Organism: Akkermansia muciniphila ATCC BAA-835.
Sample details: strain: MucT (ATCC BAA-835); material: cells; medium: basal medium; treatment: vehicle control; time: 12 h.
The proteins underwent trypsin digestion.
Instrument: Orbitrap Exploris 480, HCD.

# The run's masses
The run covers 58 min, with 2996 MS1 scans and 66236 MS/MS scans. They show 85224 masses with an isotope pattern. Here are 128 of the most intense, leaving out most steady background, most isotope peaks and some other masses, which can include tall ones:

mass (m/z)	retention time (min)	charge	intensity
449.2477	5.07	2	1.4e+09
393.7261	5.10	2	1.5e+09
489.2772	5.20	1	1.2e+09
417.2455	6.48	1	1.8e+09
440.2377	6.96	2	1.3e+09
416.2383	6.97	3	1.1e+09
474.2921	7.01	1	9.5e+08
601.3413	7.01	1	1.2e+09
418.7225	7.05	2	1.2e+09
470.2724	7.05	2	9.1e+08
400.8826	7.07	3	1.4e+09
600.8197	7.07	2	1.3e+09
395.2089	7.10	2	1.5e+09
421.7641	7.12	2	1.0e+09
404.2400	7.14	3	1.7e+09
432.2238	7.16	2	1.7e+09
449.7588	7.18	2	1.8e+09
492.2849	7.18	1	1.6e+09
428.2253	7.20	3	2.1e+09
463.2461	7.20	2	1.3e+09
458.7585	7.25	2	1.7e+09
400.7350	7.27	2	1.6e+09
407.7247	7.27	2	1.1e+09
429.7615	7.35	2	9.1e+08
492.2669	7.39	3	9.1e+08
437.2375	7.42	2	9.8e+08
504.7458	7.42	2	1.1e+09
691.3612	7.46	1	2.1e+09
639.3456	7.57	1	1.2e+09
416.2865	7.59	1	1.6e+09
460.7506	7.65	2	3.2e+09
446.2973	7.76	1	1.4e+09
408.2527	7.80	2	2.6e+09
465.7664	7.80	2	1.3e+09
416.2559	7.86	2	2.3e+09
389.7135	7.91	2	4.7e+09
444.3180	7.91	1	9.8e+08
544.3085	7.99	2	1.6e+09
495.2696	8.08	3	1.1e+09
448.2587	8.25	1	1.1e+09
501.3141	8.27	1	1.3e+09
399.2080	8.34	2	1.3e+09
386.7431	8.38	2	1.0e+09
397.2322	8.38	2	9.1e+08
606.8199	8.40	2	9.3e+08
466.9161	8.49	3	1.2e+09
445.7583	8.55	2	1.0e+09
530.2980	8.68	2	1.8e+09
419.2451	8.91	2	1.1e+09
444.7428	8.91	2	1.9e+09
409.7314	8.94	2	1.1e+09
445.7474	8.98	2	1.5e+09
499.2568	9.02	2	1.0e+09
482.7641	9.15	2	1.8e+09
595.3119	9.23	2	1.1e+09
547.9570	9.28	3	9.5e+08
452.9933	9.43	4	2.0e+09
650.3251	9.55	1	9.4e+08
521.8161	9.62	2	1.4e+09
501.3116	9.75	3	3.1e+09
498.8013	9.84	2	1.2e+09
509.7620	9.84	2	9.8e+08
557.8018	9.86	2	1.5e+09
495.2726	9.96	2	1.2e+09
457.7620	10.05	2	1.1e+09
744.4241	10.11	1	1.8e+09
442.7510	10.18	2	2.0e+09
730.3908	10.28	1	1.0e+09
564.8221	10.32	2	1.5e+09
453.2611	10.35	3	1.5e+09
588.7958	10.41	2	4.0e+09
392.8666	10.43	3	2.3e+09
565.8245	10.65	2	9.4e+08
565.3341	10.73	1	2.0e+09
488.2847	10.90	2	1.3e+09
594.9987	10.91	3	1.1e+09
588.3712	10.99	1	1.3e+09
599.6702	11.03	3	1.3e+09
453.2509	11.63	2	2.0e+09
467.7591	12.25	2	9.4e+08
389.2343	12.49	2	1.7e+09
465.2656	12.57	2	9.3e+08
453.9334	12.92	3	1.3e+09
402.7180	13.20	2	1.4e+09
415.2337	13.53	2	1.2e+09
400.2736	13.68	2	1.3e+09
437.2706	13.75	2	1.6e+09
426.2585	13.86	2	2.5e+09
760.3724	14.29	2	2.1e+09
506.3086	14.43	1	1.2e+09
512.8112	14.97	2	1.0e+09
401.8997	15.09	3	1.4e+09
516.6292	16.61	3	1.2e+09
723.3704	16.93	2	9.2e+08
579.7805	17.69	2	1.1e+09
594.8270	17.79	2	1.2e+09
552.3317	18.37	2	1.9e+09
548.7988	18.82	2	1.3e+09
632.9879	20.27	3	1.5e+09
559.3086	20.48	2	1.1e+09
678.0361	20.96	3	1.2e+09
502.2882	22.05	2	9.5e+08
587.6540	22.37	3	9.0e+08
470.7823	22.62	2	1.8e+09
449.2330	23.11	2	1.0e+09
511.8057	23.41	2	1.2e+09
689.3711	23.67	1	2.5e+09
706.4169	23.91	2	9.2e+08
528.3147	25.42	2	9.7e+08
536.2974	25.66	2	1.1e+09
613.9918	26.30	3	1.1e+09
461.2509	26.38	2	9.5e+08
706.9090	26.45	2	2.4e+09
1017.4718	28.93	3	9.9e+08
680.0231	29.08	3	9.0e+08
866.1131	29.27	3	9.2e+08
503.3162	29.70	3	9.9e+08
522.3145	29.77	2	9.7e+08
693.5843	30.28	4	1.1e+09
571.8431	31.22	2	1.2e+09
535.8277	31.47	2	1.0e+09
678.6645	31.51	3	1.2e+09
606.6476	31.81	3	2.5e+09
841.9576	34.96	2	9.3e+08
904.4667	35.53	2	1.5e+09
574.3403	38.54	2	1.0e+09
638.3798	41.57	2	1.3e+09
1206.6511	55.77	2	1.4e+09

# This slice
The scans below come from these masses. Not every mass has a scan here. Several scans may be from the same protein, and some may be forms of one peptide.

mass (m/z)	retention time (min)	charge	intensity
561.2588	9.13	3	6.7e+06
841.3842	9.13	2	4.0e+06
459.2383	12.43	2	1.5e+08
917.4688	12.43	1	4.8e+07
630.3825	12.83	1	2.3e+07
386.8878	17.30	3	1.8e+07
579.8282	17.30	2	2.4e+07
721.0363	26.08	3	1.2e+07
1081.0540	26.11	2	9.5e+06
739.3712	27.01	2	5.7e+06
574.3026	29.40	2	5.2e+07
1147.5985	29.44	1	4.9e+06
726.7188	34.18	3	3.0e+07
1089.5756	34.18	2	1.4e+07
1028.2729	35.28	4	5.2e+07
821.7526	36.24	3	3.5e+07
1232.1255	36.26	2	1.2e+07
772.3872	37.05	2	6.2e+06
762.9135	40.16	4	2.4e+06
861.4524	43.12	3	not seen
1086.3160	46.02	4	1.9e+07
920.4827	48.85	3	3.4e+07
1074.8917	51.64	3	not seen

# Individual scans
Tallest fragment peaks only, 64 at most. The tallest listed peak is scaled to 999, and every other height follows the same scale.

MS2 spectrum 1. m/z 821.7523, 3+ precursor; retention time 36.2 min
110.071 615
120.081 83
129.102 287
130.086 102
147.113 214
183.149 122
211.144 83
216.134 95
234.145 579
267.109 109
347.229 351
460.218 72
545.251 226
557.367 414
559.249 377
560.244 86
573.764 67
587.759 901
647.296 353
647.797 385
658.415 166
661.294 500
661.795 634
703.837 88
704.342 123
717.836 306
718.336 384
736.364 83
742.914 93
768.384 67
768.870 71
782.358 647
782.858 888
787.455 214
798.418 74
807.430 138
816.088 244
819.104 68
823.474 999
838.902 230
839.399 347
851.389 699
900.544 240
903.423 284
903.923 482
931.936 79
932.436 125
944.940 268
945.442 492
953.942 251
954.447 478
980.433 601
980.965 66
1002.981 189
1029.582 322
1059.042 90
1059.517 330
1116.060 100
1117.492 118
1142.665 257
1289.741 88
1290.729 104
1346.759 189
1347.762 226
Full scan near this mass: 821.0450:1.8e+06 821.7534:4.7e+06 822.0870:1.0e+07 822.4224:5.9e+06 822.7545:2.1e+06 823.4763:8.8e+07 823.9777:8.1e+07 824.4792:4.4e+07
Peak assignments:
- b10++, 587.759
- b13++ 13C, 782.858
- b7, 851.389
- b13++, 782.358
- b11++ 13C, 661.795
- Imm-H, 110.071
- b8, 980.433
- y2, 234.145
- b11++, 661.294
- b16-H2O++ 13C, 945.442
- b15++ 13C, 903.923
- b16++ 13C, 954.447
- y5, 557.367
- b12++ 13C, 718.336
- b9++, 559.249
- y3, 347.229
- b14++ 13C, 839.399
- y9, 1029.582
- b12++, 717.836
- y1-H2O, 129.102
- b15++, 903.423
- b16-H2O++, 944.940
- y10, 1142.665
- b16++, 953.942
- y8, 900.544
- b14++, 838.902
- y12 13C, 1347.762
- y1, 147.113
- y7, 787.455
- y12, 1346.759
- y6, 658.415
- internal PI-CO, 183.149
- b9, 1117.492
- internal EH, 267.109
- y1-NH3, 130.086
- y2-H2O, 216.134
- y11, 1289.741
- b6, 736.364
- Imm-F, 120.081
- internal PI, 211.144
- y14-NH3++, 798.418
- b4, 460.218
Sequences that fit:
  STRDYLDEHGFLEIETPILSK - near certain
Protein: Aspartate--tRNA(Asp/Asn) ligase (aspS, B2UKU7)

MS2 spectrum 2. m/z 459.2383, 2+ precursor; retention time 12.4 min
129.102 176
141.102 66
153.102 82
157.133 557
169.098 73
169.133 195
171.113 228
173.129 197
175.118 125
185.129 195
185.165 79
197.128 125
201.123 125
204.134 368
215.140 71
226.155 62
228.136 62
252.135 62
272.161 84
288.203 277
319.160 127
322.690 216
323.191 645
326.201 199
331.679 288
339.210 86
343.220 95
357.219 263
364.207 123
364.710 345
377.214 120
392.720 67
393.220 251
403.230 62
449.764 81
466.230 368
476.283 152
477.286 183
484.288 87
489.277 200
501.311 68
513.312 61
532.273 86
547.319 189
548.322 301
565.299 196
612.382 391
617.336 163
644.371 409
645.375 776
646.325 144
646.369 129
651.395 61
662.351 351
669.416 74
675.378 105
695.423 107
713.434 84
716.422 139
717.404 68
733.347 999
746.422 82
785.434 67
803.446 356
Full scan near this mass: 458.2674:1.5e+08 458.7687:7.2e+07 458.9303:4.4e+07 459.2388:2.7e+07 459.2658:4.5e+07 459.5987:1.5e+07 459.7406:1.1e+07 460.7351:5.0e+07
Peak assignments:
- y6, 733.347
- a2, 157.133
- y2, 288.203
- b2, 185.129
- y1, 175.118
- y4, 532.273
- b3, 272.161
- y3, 403.230
Sequences that fit:
  ALSNEDLR - near certain
Protein: Aspartate--tRNA(Asp/Asn) ligase (aspS, B2UKU7)
Probably co-isolated: VIRDKTPVFDGK, charge 3, m/z 458.93; its peaks: y2 204.134, y3 319.160, y4 466.230, b4 484.288, y5 565.299, b5 612.382, y6 662.351, b6 713.434

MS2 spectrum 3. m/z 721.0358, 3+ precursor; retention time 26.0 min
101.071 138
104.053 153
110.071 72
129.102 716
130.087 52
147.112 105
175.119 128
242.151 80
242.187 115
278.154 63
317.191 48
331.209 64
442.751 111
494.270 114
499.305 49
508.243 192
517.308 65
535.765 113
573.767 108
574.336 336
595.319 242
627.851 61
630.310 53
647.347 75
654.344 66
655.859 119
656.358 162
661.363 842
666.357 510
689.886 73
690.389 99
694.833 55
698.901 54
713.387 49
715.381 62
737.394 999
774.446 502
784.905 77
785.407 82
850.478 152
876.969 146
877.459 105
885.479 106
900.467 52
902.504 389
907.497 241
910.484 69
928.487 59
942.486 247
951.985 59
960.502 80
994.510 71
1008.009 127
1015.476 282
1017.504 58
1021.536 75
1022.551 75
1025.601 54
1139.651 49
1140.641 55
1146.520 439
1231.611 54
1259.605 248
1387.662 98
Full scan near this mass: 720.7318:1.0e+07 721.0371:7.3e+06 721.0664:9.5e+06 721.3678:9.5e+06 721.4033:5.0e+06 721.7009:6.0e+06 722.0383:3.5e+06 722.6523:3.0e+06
Peak assignments:
- y7, 661.363
- y8, 774.446
- b10, 1146.520
- y9, 902.504
- y6, 574.336
- b9, 1015.476
- b11, 1259.605
- b9++, 508.243
- Imm-M, 104.053
- Imm-Q, 101.071
- y1, 175.119
- y9-H2O++, 442.751
- b10++, 573.767
- y9-NH3, 885.479
- b12, 1387.662
- internal QL, 242.151
- y5, 517.308
- a11, 1231.611
- b11++, 630.310
- y3, 317.191
Sequences that fit:
  ASQQLRSEDMIQISGTVAAR - very likely
Protein: Aspartate--tRNA(Asp/Asn) ligase (aspS, B2UKU7)
Probably co-isolated: IKVGKVDVDANNGLAATYGVR, charge 3, m/z 720.73; its peaks: b2 242.187, y3 331.209, y4 494.270, y5 595.319, y6 666.357, y7 737.394, y8 850.478, y9 907.497, y10 1021.536, b10 1025.601

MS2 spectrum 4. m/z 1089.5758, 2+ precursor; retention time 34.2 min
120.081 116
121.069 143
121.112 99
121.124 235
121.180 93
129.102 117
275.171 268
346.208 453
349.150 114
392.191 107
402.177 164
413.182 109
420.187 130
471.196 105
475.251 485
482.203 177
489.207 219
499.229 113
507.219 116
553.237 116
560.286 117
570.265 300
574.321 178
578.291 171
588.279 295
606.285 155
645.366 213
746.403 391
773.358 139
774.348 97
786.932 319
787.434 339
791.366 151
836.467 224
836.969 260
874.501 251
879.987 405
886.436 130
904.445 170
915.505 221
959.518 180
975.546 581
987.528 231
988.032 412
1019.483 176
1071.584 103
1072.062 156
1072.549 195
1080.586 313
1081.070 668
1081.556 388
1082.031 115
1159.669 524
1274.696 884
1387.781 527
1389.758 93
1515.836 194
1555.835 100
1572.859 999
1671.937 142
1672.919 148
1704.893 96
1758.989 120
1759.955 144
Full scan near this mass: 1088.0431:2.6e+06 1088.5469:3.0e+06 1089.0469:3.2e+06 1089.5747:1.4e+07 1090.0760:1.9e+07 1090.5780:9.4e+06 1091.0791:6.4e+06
Peak assignments:
- y16, 1572.859
- y13, 1274.696
- p-NH3++, 1081.070
- y10, 975.546
- y14, 1387.781
- y12, 1159.669
- y5, 475.251
- y4, 346.208
- y21++ 13C, 988.032
- y18++, 879.987
- y8, 746.403
- y16++ 13C, 787.434
- y16++, 786.932
- b7-H2O, 588.279
- y3, 275.171
- y17++ 13C, 836.969
- y9, 874.501
- y21++, 987.528
- y17++, 836.467
- y19++, 915.505
- b6-H2O, 489.207
- y15, 1515.836
- y6, 574.321
- b11, 1019.483
- a7, 578.291
- b10, 904.445
- b5-H2O, 402.177
- b7, 606.285
- b9, 791.366
- y17, 1671.937
- b9-H2O, 773.358
- b5, 420.187
- b10-H2O, 886.436
- y1-H2O, 129.102
- b6, 507.219
- Imm-F, 120.081
- b4, 349.150
- a5, 392.191
- y16-NH3, 1555.835
- b9-NH3, 774.348
Sequences that fit:
  GFGSASVGQIDALTKTAVEAGAK - near certain
Protein: Aspartate--tRNA(Asp/Asn) ligase (aspS, B2UKU7)

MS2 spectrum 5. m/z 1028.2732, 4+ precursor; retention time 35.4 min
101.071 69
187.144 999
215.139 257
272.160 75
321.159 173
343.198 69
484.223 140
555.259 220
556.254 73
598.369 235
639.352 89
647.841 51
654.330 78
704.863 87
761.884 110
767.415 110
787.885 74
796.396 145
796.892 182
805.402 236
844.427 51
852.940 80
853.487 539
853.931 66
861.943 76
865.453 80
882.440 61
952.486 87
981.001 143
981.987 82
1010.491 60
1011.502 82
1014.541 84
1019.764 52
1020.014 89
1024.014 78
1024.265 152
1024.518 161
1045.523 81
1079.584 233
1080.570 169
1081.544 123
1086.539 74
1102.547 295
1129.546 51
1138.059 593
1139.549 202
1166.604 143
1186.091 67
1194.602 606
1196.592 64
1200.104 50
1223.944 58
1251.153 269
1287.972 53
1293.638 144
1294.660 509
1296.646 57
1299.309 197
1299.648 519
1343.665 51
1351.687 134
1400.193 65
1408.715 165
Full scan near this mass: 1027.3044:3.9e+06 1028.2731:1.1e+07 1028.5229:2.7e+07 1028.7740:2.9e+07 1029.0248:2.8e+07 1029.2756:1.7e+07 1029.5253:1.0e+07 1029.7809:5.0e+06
Peak assignments:
- b12, 1294.660
- b13, 1408.715
- p-NH3++++ 13C2, 1024.518
- p-NH3++++ 13C, 1024.265
- y25++, 1351.687
- b9-NH3, 952.486
- b13++, 704.863
- y19++, 1045.523
- y16-NH3++, 865.453
- p-NH3++++, 1024.014
- Imm-Q, 101.071
- y26-NH3++, 1400.193
- b12++, 647.841
Sequences that fit:
  SGITQVVFHPEVNQDVAKASQQLRSEDMIQISGTVAAR - toss-up
Protein: Aspartate--tRNA(Asp/Asn) ligase (aspS, B2UKU7), if the peptide is right

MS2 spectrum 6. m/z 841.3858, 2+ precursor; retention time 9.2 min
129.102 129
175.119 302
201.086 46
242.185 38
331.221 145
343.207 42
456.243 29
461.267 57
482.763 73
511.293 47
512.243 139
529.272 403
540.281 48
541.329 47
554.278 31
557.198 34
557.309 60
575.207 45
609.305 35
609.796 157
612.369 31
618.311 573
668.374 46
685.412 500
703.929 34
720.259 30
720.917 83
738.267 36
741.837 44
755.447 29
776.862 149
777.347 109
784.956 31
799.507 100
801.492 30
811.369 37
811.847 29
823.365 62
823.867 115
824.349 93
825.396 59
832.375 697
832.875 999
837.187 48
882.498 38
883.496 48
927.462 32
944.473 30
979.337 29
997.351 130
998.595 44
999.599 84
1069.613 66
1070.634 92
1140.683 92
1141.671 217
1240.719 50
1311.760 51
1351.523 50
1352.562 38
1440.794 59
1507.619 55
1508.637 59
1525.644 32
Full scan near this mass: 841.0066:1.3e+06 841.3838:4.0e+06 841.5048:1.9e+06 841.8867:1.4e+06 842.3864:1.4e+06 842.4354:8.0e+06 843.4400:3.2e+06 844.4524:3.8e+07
Peak assignments:
- p-NH3++, 832.875
- p-H2O++, 832.375
- y10++, 618.311
- y5, 685.412
- y1, 175.119
- y10-NH3++, 609.796
- y13++, 776.862
- y2, 331.221
- b9, 997.351
- y4, 557.309
- b13, 1507.619
- b12, 1351.523
- y4-NH3, 540.281
- internal KPER, 511.293
- y5-NH3, 668.374
- b2, 201.086
- b5, 575.207
- b6, 738.267
- y10-H2O++, 609.305
- b5-H2O, 557.198
- y8-NH3, 927.462
- y9++, 554.278
- b6-H2O, 720.259
- y8, 944.473
- b9-H2O, 979.337
Sequences that fit:
  EAMDQYGSDKPERR - near certain
Protein: Aspartate--tRNA(Asp/Asn) ligase (aspS, B2UKU7)

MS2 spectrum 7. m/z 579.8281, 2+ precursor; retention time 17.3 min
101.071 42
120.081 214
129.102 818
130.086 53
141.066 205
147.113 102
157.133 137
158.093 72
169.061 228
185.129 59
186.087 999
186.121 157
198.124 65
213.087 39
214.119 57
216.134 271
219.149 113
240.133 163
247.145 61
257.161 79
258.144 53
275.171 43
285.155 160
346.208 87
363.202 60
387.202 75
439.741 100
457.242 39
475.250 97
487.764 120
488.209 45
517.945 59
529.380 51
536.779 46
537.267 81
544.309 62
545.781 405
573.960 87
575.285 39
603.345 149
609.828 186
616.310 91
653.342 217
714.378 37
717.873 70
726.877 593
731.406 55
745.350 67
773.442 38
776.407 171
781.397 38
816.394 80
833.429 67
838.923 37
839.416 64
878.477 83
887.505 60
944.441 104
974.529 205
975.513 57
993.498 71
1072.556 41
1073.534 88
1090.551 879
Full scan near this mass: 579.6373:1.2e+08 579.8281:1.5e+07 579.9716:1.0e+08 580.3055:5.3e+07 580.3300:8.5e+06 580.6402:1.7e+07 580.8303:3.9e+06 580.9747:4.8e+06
Relative to scan 2, the neutral mass is about 241.18 Da heavier. Recurring here: scan 2's b2. Shifted by that mass: that scan's y2 to 529.380 (y4 here), y4 to 773.442 (y6 here), y6 to 974.529 (y8 here).
Peak assignments:
- y1-H2O, 129.102
- y8, 974.529
- a2, 157.133
- y8++, 487.764
- y1, 147.113
- y9++, 544.309
- y7, 887.505
- b2, 185.129
- y1-NH3, 130.086
- y4, 529.380
- y6, 773.442
Sequences that fit:
  ALSNEDLRLK - very likely
Protein: Aspartate--tRNA(Asp/Asn) ligase (aspS, B2UKU7)
Probably co-isolated: ANVFSKPDFQKEAQK, charge 3, m/z 579.64; its peaks: b2 186.087, y2 275.171, b3 285.155, y3 346.208, y4 475.250, y5 603.345, y6 731.406, y7 878.477, y8 993.498, y9 1090.551

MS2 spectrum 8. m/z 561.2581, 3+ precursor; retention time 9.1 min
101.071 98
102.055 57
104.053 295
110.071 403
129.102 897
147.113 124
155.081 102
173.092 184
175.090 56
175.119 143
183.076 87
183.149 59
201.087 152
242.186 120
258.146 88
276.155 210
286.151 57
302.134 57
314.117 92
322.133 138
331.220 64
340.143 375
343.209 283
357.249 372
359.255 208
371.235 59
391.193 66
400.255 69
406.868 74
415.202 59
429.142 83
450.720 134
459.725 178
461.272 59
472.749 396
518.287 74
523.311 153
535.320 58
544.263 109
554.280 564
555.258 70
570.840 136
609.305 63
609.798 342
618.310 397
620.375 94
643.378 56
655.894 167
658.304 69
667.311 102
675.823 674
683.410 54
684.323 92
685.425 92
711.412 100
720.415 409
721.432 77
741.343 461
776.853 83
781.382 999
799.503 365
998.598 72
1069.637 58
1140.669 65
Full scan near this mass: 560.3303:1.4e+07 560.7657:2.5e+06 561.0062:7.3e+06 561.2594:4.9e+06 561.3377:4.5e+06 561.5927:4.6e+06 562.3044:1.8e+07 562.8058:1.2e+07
The same neutral mass as scan 6, in a different charge state and at about the same time. The peaks in common include that scan's b2, y1, y2, y9++ and y10++.
Peak assignments:
- y11++, 675.823
- y9++, 554.280
- y12++, 741.343
- y10++, 618.310
- y8++, 472.749
- y10-NH3++, 609.798
- Imm-M, 104.053
- y5++, 343.209
- a2, 173.092
- b2, 201.087
- y1, 175.119
- y11-NH3++, 667.311
- Imm-Q, 101.071
- b3-H2O, 314.117
- b2-H2O, 183.076
- b4-H2O, 429.142
- p-H2O+++, 555.258
- y2, 331.220
- y10-H2O++, 609.305
- a1, 102.055
Sequences that fit:
  EAMDQYGSDKPERR - near certain
Protein: Aspartate--tRNA(Asp/Asn) ligase (aspS, B2UKU7)
Probably co-isolated: LKEAVAAAQPLKGKEK, charge 3, m/z 561.01; its peaks: y1 147.113, b2 242.186, y2 276.155, y4 461.272, b7 683.410, y7 799.503, y9 998.598, y10 1069.637, y11 1140.669

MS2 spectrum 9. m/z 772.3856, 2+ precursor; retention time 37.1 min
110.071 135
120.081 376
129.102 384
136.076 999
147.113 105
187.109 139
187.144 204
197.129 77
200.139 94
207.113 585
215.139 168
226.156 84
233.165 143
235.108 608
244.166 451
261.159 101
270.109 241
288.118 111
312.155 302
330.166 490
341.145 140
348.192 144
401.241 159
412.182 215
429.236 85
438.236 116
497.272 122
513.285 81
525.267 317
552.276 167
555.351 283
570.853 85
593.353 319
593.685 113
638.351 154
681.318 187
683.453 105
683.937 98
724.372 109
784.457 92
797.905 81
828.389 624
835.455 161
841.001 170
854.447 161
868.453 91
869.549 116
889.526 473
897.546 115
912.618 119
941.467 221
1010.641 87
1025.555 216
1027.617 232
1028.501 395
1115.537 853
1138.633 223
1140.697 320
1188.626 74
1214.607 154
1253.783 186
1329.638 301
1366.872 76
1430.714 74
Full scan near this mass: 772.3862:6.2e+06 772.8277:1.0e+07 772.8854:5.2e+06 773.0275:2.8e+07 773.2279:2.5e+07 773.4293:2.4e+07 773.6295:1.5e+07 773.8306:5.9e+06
Peak assignments:
- y10, 1115.537
- y7, 828.389
- b3, 330.166
- y9, 1028.501
- y1-H2O, 129.102
- Imm-F, 120.081
- b3-H2O, 312.155
- y12, 1329.638
- y8, 941.467
- a2, 187.144
- y6, 681.318
- b2, 215.139
- y5, 552.276
- a4, 401.241
- y11, 1214.607
- y4, 438.236
- y1, 147.113
- b4, 429.236
- b2-H2O, 197.129
Sequences that fit:
  LTDVSSIFENSGFK - near certain
Protein: Aspartate--tRNA(Asp/Asn) ligase (aspS, B2UKU7)
Probably co-isolated: YALFTGEYPWRKEGTGILPGDAALIIDTKKPTLPK, charge 5, m/z 772.83; its peaks: b2 235.108, y2 244.166, b3 348.192, y5 555.351, y9 1027.617, y10 1140.697, y11 1253.783, y12 1366.872

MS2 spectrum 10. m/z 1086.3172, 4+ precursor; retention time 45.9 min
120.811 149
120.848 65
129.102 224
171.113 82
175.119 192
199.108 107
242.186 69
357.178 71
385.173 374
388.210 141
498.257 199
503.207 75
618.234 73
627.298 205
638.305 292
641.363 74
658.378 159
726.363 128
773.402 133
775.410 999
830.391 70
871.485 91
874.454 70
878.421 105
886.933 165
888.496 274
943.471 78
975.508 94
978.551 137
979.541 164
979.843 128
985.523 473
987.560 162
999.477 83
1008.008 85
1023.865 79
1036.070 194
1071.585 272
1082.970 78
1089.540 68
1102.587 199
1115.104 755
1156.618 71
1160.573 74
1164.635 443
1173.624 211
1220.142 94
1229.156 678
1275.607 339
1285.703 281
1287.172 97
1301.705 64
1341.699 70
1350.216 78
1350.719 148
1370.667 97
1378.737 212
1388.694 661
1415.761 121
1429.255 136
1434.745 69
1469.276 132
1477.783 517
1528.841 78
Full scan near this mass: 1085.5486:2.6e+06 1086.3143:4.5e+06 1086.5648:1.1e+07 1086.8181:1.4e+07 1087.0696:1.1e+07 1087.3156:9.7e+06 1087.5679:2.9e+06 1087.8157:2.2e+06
Peak assignments:
- y6, 775.410
- y20++, 1115.104
- y22++, 1229.156
- b13, 1388.694
- y27++, 1477.783
- y27+++, 985.523
- y21++, 1164.635
- internal PTGE, 385.173
- b12, 1275.607
- b12++, 638.305
- y23++, 1285.703
- y7, 888.496
- y19++, 1071.585
- y25++, 1378.737
- y10, 1173.624
- internal PTGEIE, 627.298
- y9, 1102.587
- internal PTGEI, 498.257
- y18++, 1036.070
- y1, 175.119
- b17++, 886.933
- y8, 987.560
- b6, 658.378
- y24++ 13C, 1350.719
- y6++, 388.210
- y17++, 978.551
- y26++, 1429.255
- b7, 773.402
- y27-NH3++, 1469.276
- y12, 1415.761
- internal PT, 199.108
- b17-NH3++, 878.421
- b13-H2O, 1370.667
- y22-H2O++, 1220.142
- b9, 975.508
- y15++, 871.485
- b19++, 1008.008
- b19-NH3++, 999.477
- internal PT-CO, 171.113
- y24++, 1350.216
- y13, 1528.841
- b18++, 943.471
- b11, 1160.573
- internal QLD, 357.178
- y10-NH3, 1156.618
- y24-NH3++, 1341.699
- b8, 874.454
- b2, 242.186
- b10, 1089.540
- y11, 1301.705
Sequences that fit:
  LKTDTVDTTNADLPTGEIEVSADTLNVINKADVLPFQLDR - near certain
Protein: Aspartate--tRNA(Asp/Asn) ligase (aspS, B2UKU7)

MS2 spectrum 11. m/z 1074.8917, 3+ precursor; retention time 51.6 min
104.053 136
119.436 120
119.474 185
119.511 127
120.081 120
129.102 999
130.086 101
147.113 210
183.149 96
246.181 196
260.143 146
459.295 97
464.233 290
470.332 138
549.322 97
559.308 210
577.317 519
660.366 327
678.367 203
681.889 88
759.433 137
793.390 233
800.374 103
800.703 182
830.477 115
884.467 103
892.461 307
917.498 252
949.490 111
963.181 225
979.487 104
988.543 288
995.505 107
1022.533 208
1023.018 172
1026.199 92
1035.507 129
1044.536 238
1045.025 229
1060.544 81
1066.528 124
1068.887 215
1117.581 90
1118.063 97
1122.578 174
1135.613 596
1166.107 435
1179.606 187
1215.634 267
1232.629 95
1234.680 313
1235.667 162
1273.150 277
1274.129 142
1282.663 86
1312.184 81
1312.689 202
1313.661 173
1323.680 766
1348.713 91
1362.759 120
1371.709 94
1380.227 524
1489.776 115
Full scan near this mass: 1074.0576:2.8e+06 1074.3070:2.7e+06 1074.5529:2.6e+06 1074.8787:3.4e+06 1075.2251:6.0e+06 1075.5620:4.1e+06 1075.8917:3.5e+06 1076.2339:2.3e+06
Peak assignments:
- y1-H2O, 129.102
- y26++, 1323.680
- y12, 1135.613
- y27++, 1380.227
- b5, 577.317
- y23++, 1166.107
- y7, 660.366
- y13, 1234.680
- b8, 892.461
- b4, 464.233
- y11, 988.543
- y25++, 1273.150
- y24++, 1215.634
- y10, 917.498
- b19++, 1044.536
- b7, 793.390
- y28+++, 963.181
- p-H2O+++, 1068.887
- b5-H2O, 559.308
- y1, 147.113
- y20++, 1022.533
- b6, 678.367
- y2, 246.181
- b11, 1179.606
- y22++, 1122.578
- internal MK, 260.143
- y8, 759.433
- Imm-M, 104.053
- b19-H2O++, 1035.507
- b10, 1066.528
- Imm-F, 120.081
- y14, 1362.759
- y9, 830.477
- b9, 979.487
- y18++, 884.467
- y1-NH3, 130.086
- y5, 459.295
- b20++, 1118.063
- a5, 549.322
- b23++, 1232.629
- y27-NH3++, 1371.709
- y12-H2O, 1117.581
- y14++, 681.889
Sequences that fit:
  FGMKLTDVSSIFENSGFKVFASAVSNGGVVK - near certain
Protein: Aspartate--tRNA(Asp/Asn) ligase (aspS, B2UKU7)

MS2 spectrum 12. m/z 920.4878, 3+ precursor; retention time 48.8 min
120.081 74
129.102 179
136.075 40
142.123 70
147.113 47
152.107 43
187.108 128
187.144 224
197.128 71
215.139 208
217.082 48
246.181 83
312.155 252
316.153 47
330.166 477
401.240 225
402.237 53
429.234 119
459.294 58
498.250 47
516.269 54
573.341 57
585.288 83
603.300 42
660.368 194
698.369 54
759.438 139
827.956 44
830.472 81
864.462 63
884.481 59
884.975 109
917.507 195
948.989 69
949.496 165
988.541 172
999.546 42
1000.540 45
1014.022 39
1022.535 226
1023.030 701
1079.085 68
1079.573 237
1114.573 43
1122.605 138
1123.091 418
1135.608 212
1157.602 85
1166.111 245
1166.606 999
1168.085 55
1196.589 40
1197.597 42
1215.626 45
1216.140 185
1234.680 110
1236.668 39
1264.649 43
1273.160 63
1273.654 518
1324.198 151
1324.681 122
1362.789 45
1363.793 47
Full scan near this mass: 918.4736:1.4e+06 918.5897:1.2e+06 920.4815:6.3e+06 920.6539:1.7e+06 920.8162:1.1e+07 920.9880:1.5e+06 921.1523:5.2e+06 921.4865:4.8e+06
Compared with scan 11, the neutral mass is about 463.21 Da lighter. Shared peaks include scan 11's y12, y13, y14, y18++, y20++, y23++, y24++ and y25++. Shifted by that mass: scan 11's b9 to 516.269 (b5 here).
Peak assignments:
- b3, 330.166
- b3-H2O, 312.155
- y23++, 1166.111
- y20++, 1022.535
- a4, 401.240
- a2, 187.144
- y12, 1135.608
- b2, 215.139
- y10, 917.507
- y7, 660.368
- y1-H2O, 129.102
- y11, 988.541
- y8, 759.438
- y22++, 1122.605
- internal VS, 187.108
- b4, 429.234
- y13, 1234.680
- y18++ 13C, 884.975
- y23-NH3++, 1157.602
- b6-H2O, 585.288
- y2, 246.181
- y9, 830.472
- Imm-F, 120.081
- b2-H2O, 197.128
- y19++, 948.989
- y21++, 1079.085
- y25++, 1273.160
- y18++, 884.481
- y5, 459.294
- y6, 573.341
- b7-H2O, 698.369
- b5, 516.269
- internal TD, 217.082
- y1, 147.113
- internal TDV, 316.153
- y14 13C, 1363.793
- b5-H2O, 498.250
- y24++, 1215.626
- y14, 1362.789
- y25-NH3++, 1264.649
- b6, 603.300
- y20-NH3++, 1014.022
Sequences that fit:
  LTDVSSIFENSGFKVFASAVSNGGVVK - very likely
Protein: Aspartate--tRNA(Asp/Asn) ligase (aspS, B2UKU7)

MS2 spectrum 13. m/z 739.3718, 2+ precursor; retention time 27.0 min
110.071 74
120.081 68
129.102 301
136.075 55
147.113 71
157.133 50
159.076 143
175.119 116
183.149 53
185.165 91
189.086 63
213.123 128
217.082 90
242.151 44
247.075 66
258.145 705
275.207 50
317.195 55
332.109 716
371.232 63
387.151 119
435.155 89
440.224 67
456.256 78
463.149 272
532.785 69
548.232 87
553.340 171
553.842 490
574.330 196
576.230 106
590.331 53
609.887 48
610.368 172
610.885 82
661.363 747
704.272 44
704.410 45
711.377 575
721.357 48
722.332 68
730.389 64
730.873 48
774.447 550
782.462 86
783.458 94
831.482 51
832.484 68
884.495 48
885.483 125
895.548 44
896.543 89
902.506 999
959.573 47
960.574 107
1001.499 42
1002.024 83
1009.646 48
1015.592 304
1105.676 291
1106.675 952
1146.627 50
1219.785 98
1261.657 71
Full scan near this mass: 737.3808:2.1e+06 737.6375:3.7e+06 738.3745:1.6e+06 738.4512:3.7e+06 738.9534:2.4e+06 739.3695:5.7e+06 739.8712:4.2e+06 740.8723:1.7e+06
Compared with scan 3, the neutral mass is about 683.36 Da lighter. The peaks in common include that scan's y1, y3, y6, y7, y8 and y9.
Peak assignments:
- y9, 902.506
- y7, 661.363
- b3, 332.109
- internal ISG, 258.145
- y8, 774.447
- y10, 1015.592
- b4, 463.149
- y6, 574.330
- internal GT, 159.076
- y9-NH3, 885.483
- y1, 175.119
- b5, 576.230
- b2, 217.082
- a4, 435.155
- y12, 1261.657
- internal DM, 247.075
- a2, 189.086
- y3, 317.195
- y11, 1146.627
- y9-H2O, 884.495
- internal IQ, 242.151
Sequences that fit:
  SEDMIQISGTVAAR - near certain
Protein: Aspartate--tRNA(Asp/Asn) ligase (aspS, B2UKU7)

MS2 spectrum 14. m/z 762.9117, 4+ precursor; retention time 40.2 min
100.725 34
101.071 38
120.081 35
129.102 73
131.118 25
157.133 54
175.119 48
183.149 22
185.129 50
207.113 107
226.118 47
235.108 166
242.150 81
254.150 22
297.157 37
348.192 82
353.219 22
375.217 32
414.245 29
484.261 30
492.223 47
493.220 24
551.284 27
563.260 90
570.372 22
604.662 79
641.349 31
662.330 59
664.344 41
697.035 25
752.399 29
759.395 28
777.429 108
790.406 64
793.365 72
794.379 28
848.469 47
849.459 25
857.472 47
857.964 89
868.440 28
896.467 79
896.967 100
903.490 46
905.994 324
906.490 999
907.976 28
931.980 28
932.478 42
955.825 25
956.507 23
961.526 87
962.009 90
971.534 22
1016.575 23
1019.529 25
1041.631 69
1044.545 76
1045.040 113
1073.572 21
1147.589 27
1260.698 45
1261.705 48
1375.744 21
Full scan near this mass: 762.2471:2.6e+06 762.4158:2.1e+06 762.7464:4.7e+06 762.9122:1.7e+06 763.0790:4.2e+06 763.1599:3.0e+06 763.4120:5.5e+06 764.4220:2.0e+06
Peak assignments:
- y18++ 13C, 1045.040
- b7, 777.429
- y15++ 13C, 896.967
- y5, 563.260
- y15++, 896.467
- y18++, 1044.545
- y7, 793.365
- y6, 662.330
- a2, 157.133
- b2, 185.129
- y1, 175.119
- internal APG, 226.118
- y4, 492.223
- b8, 848.469
- y16++ 13C, 932.478
- y17+++, 664.344
- Imm-Q, 101.071
- internal PQA, 297.157
- Imm-F, 120.081
- y16++, 931.980
- y10, 1147.589
- y9, 1019.529
Sequences that fit:
  LAPGKFYALPQAPQQYKQLLMVAGMER - near certain
Protein: Aspartate--tRNA(Asp/Asn) ligase (aspS, B2UKU7)
Probably co-isolated: SFIQPPLENPFLISEAEAKR, charge 3, m/z 762.74; its peaks: b2 235.108, b3 348.192, y7 790.406, y8 903.490, y9 1016.575, y11 1260.698

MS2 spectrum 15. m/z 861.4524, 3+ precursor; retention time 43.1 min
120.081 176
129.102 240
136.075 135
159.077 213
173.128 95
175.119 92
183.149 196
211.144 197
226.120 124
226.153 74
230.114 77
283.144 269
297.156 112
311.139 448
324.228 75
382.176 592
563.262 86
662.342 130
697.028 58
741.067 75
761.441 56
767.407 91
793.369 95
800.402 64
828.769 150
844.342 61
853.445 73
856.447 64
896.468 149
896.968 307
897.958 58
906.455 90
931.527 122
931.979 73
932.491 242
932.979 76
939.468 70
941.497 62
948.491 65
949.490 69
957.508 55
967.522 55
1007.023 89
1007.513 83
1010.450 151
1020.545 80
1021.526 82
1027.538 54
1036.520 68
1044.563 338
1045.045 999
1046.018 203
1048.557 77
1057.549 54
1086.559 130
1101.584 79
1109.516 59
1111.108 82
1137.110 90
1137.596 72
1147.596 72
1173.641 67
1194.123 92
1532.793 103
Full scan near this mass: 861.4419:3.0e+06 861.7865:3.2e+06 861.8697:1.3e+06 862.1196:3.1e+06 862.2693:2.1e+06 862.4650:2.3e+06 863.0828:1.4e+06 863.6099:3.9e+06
Compared with scan 14, the neutral mass is about 466.28 Da lighter. Recurring here: that scan's y1, y5, y7, y10, y15++ and y16++. Moved by the same mass: scan 14's b7 to 311.139 (b2 here), b8 to 382.176 (b3 here).
Peak assignments:
- b3, 382.176
- b2, 311.139
- y15++ 13C, 896.968
- a2, 283.144
- Imm-F, 120.081
- y15++, 896.468
- Imm-Y, 136.075
- internal PQA, 297.156
- y7, 793.369
- y1, 175.119
- y8, 906.455
- y5, 563.262
- y16++, 931.979
- y10, 1147.596
Sequences that fit:
  FYALPQAPQQYKQLLMVAGMER - very likely
Protein: Aspartate--tRNA(Asp/Asn) ligase (aspS, B2UKU7)

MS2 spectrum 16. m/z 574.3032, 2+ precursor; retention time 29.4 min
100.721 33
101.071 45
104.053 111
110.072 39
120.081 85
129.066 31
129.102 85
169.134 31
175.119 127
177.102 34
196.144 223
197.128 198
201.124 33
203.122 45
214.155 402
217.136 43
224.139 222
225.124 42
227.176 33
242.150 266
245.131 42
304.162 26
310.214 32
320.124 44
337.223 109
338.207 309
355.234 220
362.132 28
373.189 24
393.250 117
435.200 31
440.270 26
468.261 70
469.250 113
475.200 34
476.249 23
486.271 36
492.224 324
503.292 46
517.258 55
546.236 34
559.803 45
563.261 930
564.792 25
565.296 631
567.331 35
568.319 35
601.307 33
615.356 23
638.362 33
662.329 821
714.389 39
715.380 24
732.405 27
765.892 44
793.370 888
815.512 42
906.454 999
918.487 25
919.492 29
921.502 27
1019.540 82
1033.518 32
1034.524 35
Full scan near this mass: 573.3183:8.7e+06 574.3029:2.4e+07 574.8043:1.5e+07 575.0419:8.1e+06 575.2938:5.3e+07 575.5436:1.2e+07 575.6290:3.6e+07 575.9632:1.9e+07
Relative to scan 15, the neutral mass is about 1434.74 Da lighter. Recurring here: that scan's y1, y5, y7 and y8.
Peak assignments:
- y8, 906.454
- y5, 563.261
- y7, 793.370
- y6, 662.329
- p-H2O++, 565.296
- a2, 214.155
- y4, 492.224
- b3-NH3, 338.207
- b2, 242.150
- b2-H2O, 224.139
- b3, 355.234
- y1, 175.119
- b4-NH3, 469.250
- Imm-M, 104.053
- b3-H2O, 337.223
- y9, 1019.540
- b4-H2O, 468.261
- a1, 101.071
- internal LM-CO, 217.136
- b2-NH3, 225.124
- internal LM, 245.131
- b4, 486.271
- b5-NH3, 568.319
- b5-H2O, 567.331
- y5-NH3, 546.236
- y4-NH3, 475.200
- internal LL, 227.176
- internal AG, 129.066
- y3, 435.200
- y2, 304.162
Sequences that fit:
  QLLMVAGMER - near certain
Protein: Aspartate--tRNA(Asp/Asn) ligase (aspS, B2UKU7)

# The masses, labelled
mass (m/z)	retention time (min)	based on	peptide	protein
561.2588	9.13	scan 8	EAMDQYGSDKPERR	aspS
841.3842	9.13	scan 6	EAMDQYGSDKPERR	aspS
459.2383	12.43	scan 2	ALSNEDLR	aspS
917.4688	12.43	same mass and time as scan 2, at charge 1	ALSNEDLR	aspS
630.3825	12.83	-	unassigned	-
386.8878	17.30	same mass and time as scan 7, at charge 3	ALSNEDLRLK	aspS
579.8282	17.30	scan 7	ALSNEDLRLK	aspS
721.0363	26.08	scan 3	ASQQLRSEDMIQISGTVAAR	aspS
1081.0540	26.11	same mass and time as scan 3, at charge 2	ASQQLRSEDMIQISGTVAAR	aspS
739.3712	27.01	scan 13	SEDMIQISGTVAAR	aspS
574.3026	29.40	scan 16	QLLMVAGMER	aspS
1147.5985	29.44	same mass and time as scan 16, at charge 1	QLLMVAGMER	aspS
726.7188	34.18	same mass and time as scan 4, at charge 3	GFGSASVGQIDALTKTAVEAGAK	aspS
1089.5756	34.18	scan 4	GFGSASVGQIDALTKTAVEAGAK	aspS
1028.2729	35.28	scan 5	SGITQVVFHPEVNQDVAKASQQLRSEDMIQISGTVAAR (uncertain)	aspS, if the peptide is right
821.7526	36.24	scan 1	STRDYLDEHGFLEIETPILSK	aspS
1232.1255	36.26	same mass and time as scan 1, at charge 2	STRDYLDEHGFLEIETPILSK	aspS
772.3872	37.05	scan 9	LTDVSSIFENSGFK	aspS
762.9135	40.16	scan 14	LAPGKFYALPQAPQQYKQLLMVAGMER	aspS
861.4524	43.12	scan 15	FYALPQAPQQYKQLLMVAGMER	aspS
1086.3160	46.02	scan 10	LKTDTVDTTNADLPTGEIEVSADTLNVINKADVLPFQLDR	aspS
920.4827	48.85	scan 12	LTDVSSIFENSGFKVFASAVSNGGVVK	aspS
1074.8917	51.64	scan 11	FGMKLTDVSSIFENSGFKVFASAVSNGGVVK	aspS

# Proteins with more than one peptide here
- Scans 1, 2, 3, 4, 6, 7, 8, 9, 10, 11, 12, 13, 14, 15 and 16: 14 peptides of Aspartate--tRNA(Asp/Asn) ligase (aspS, B2UKU7). These scans cover residues 63-132, 156-176, 191-217, 284-328 and 334-356 of its 597 residues. Scan 5 may belong here too.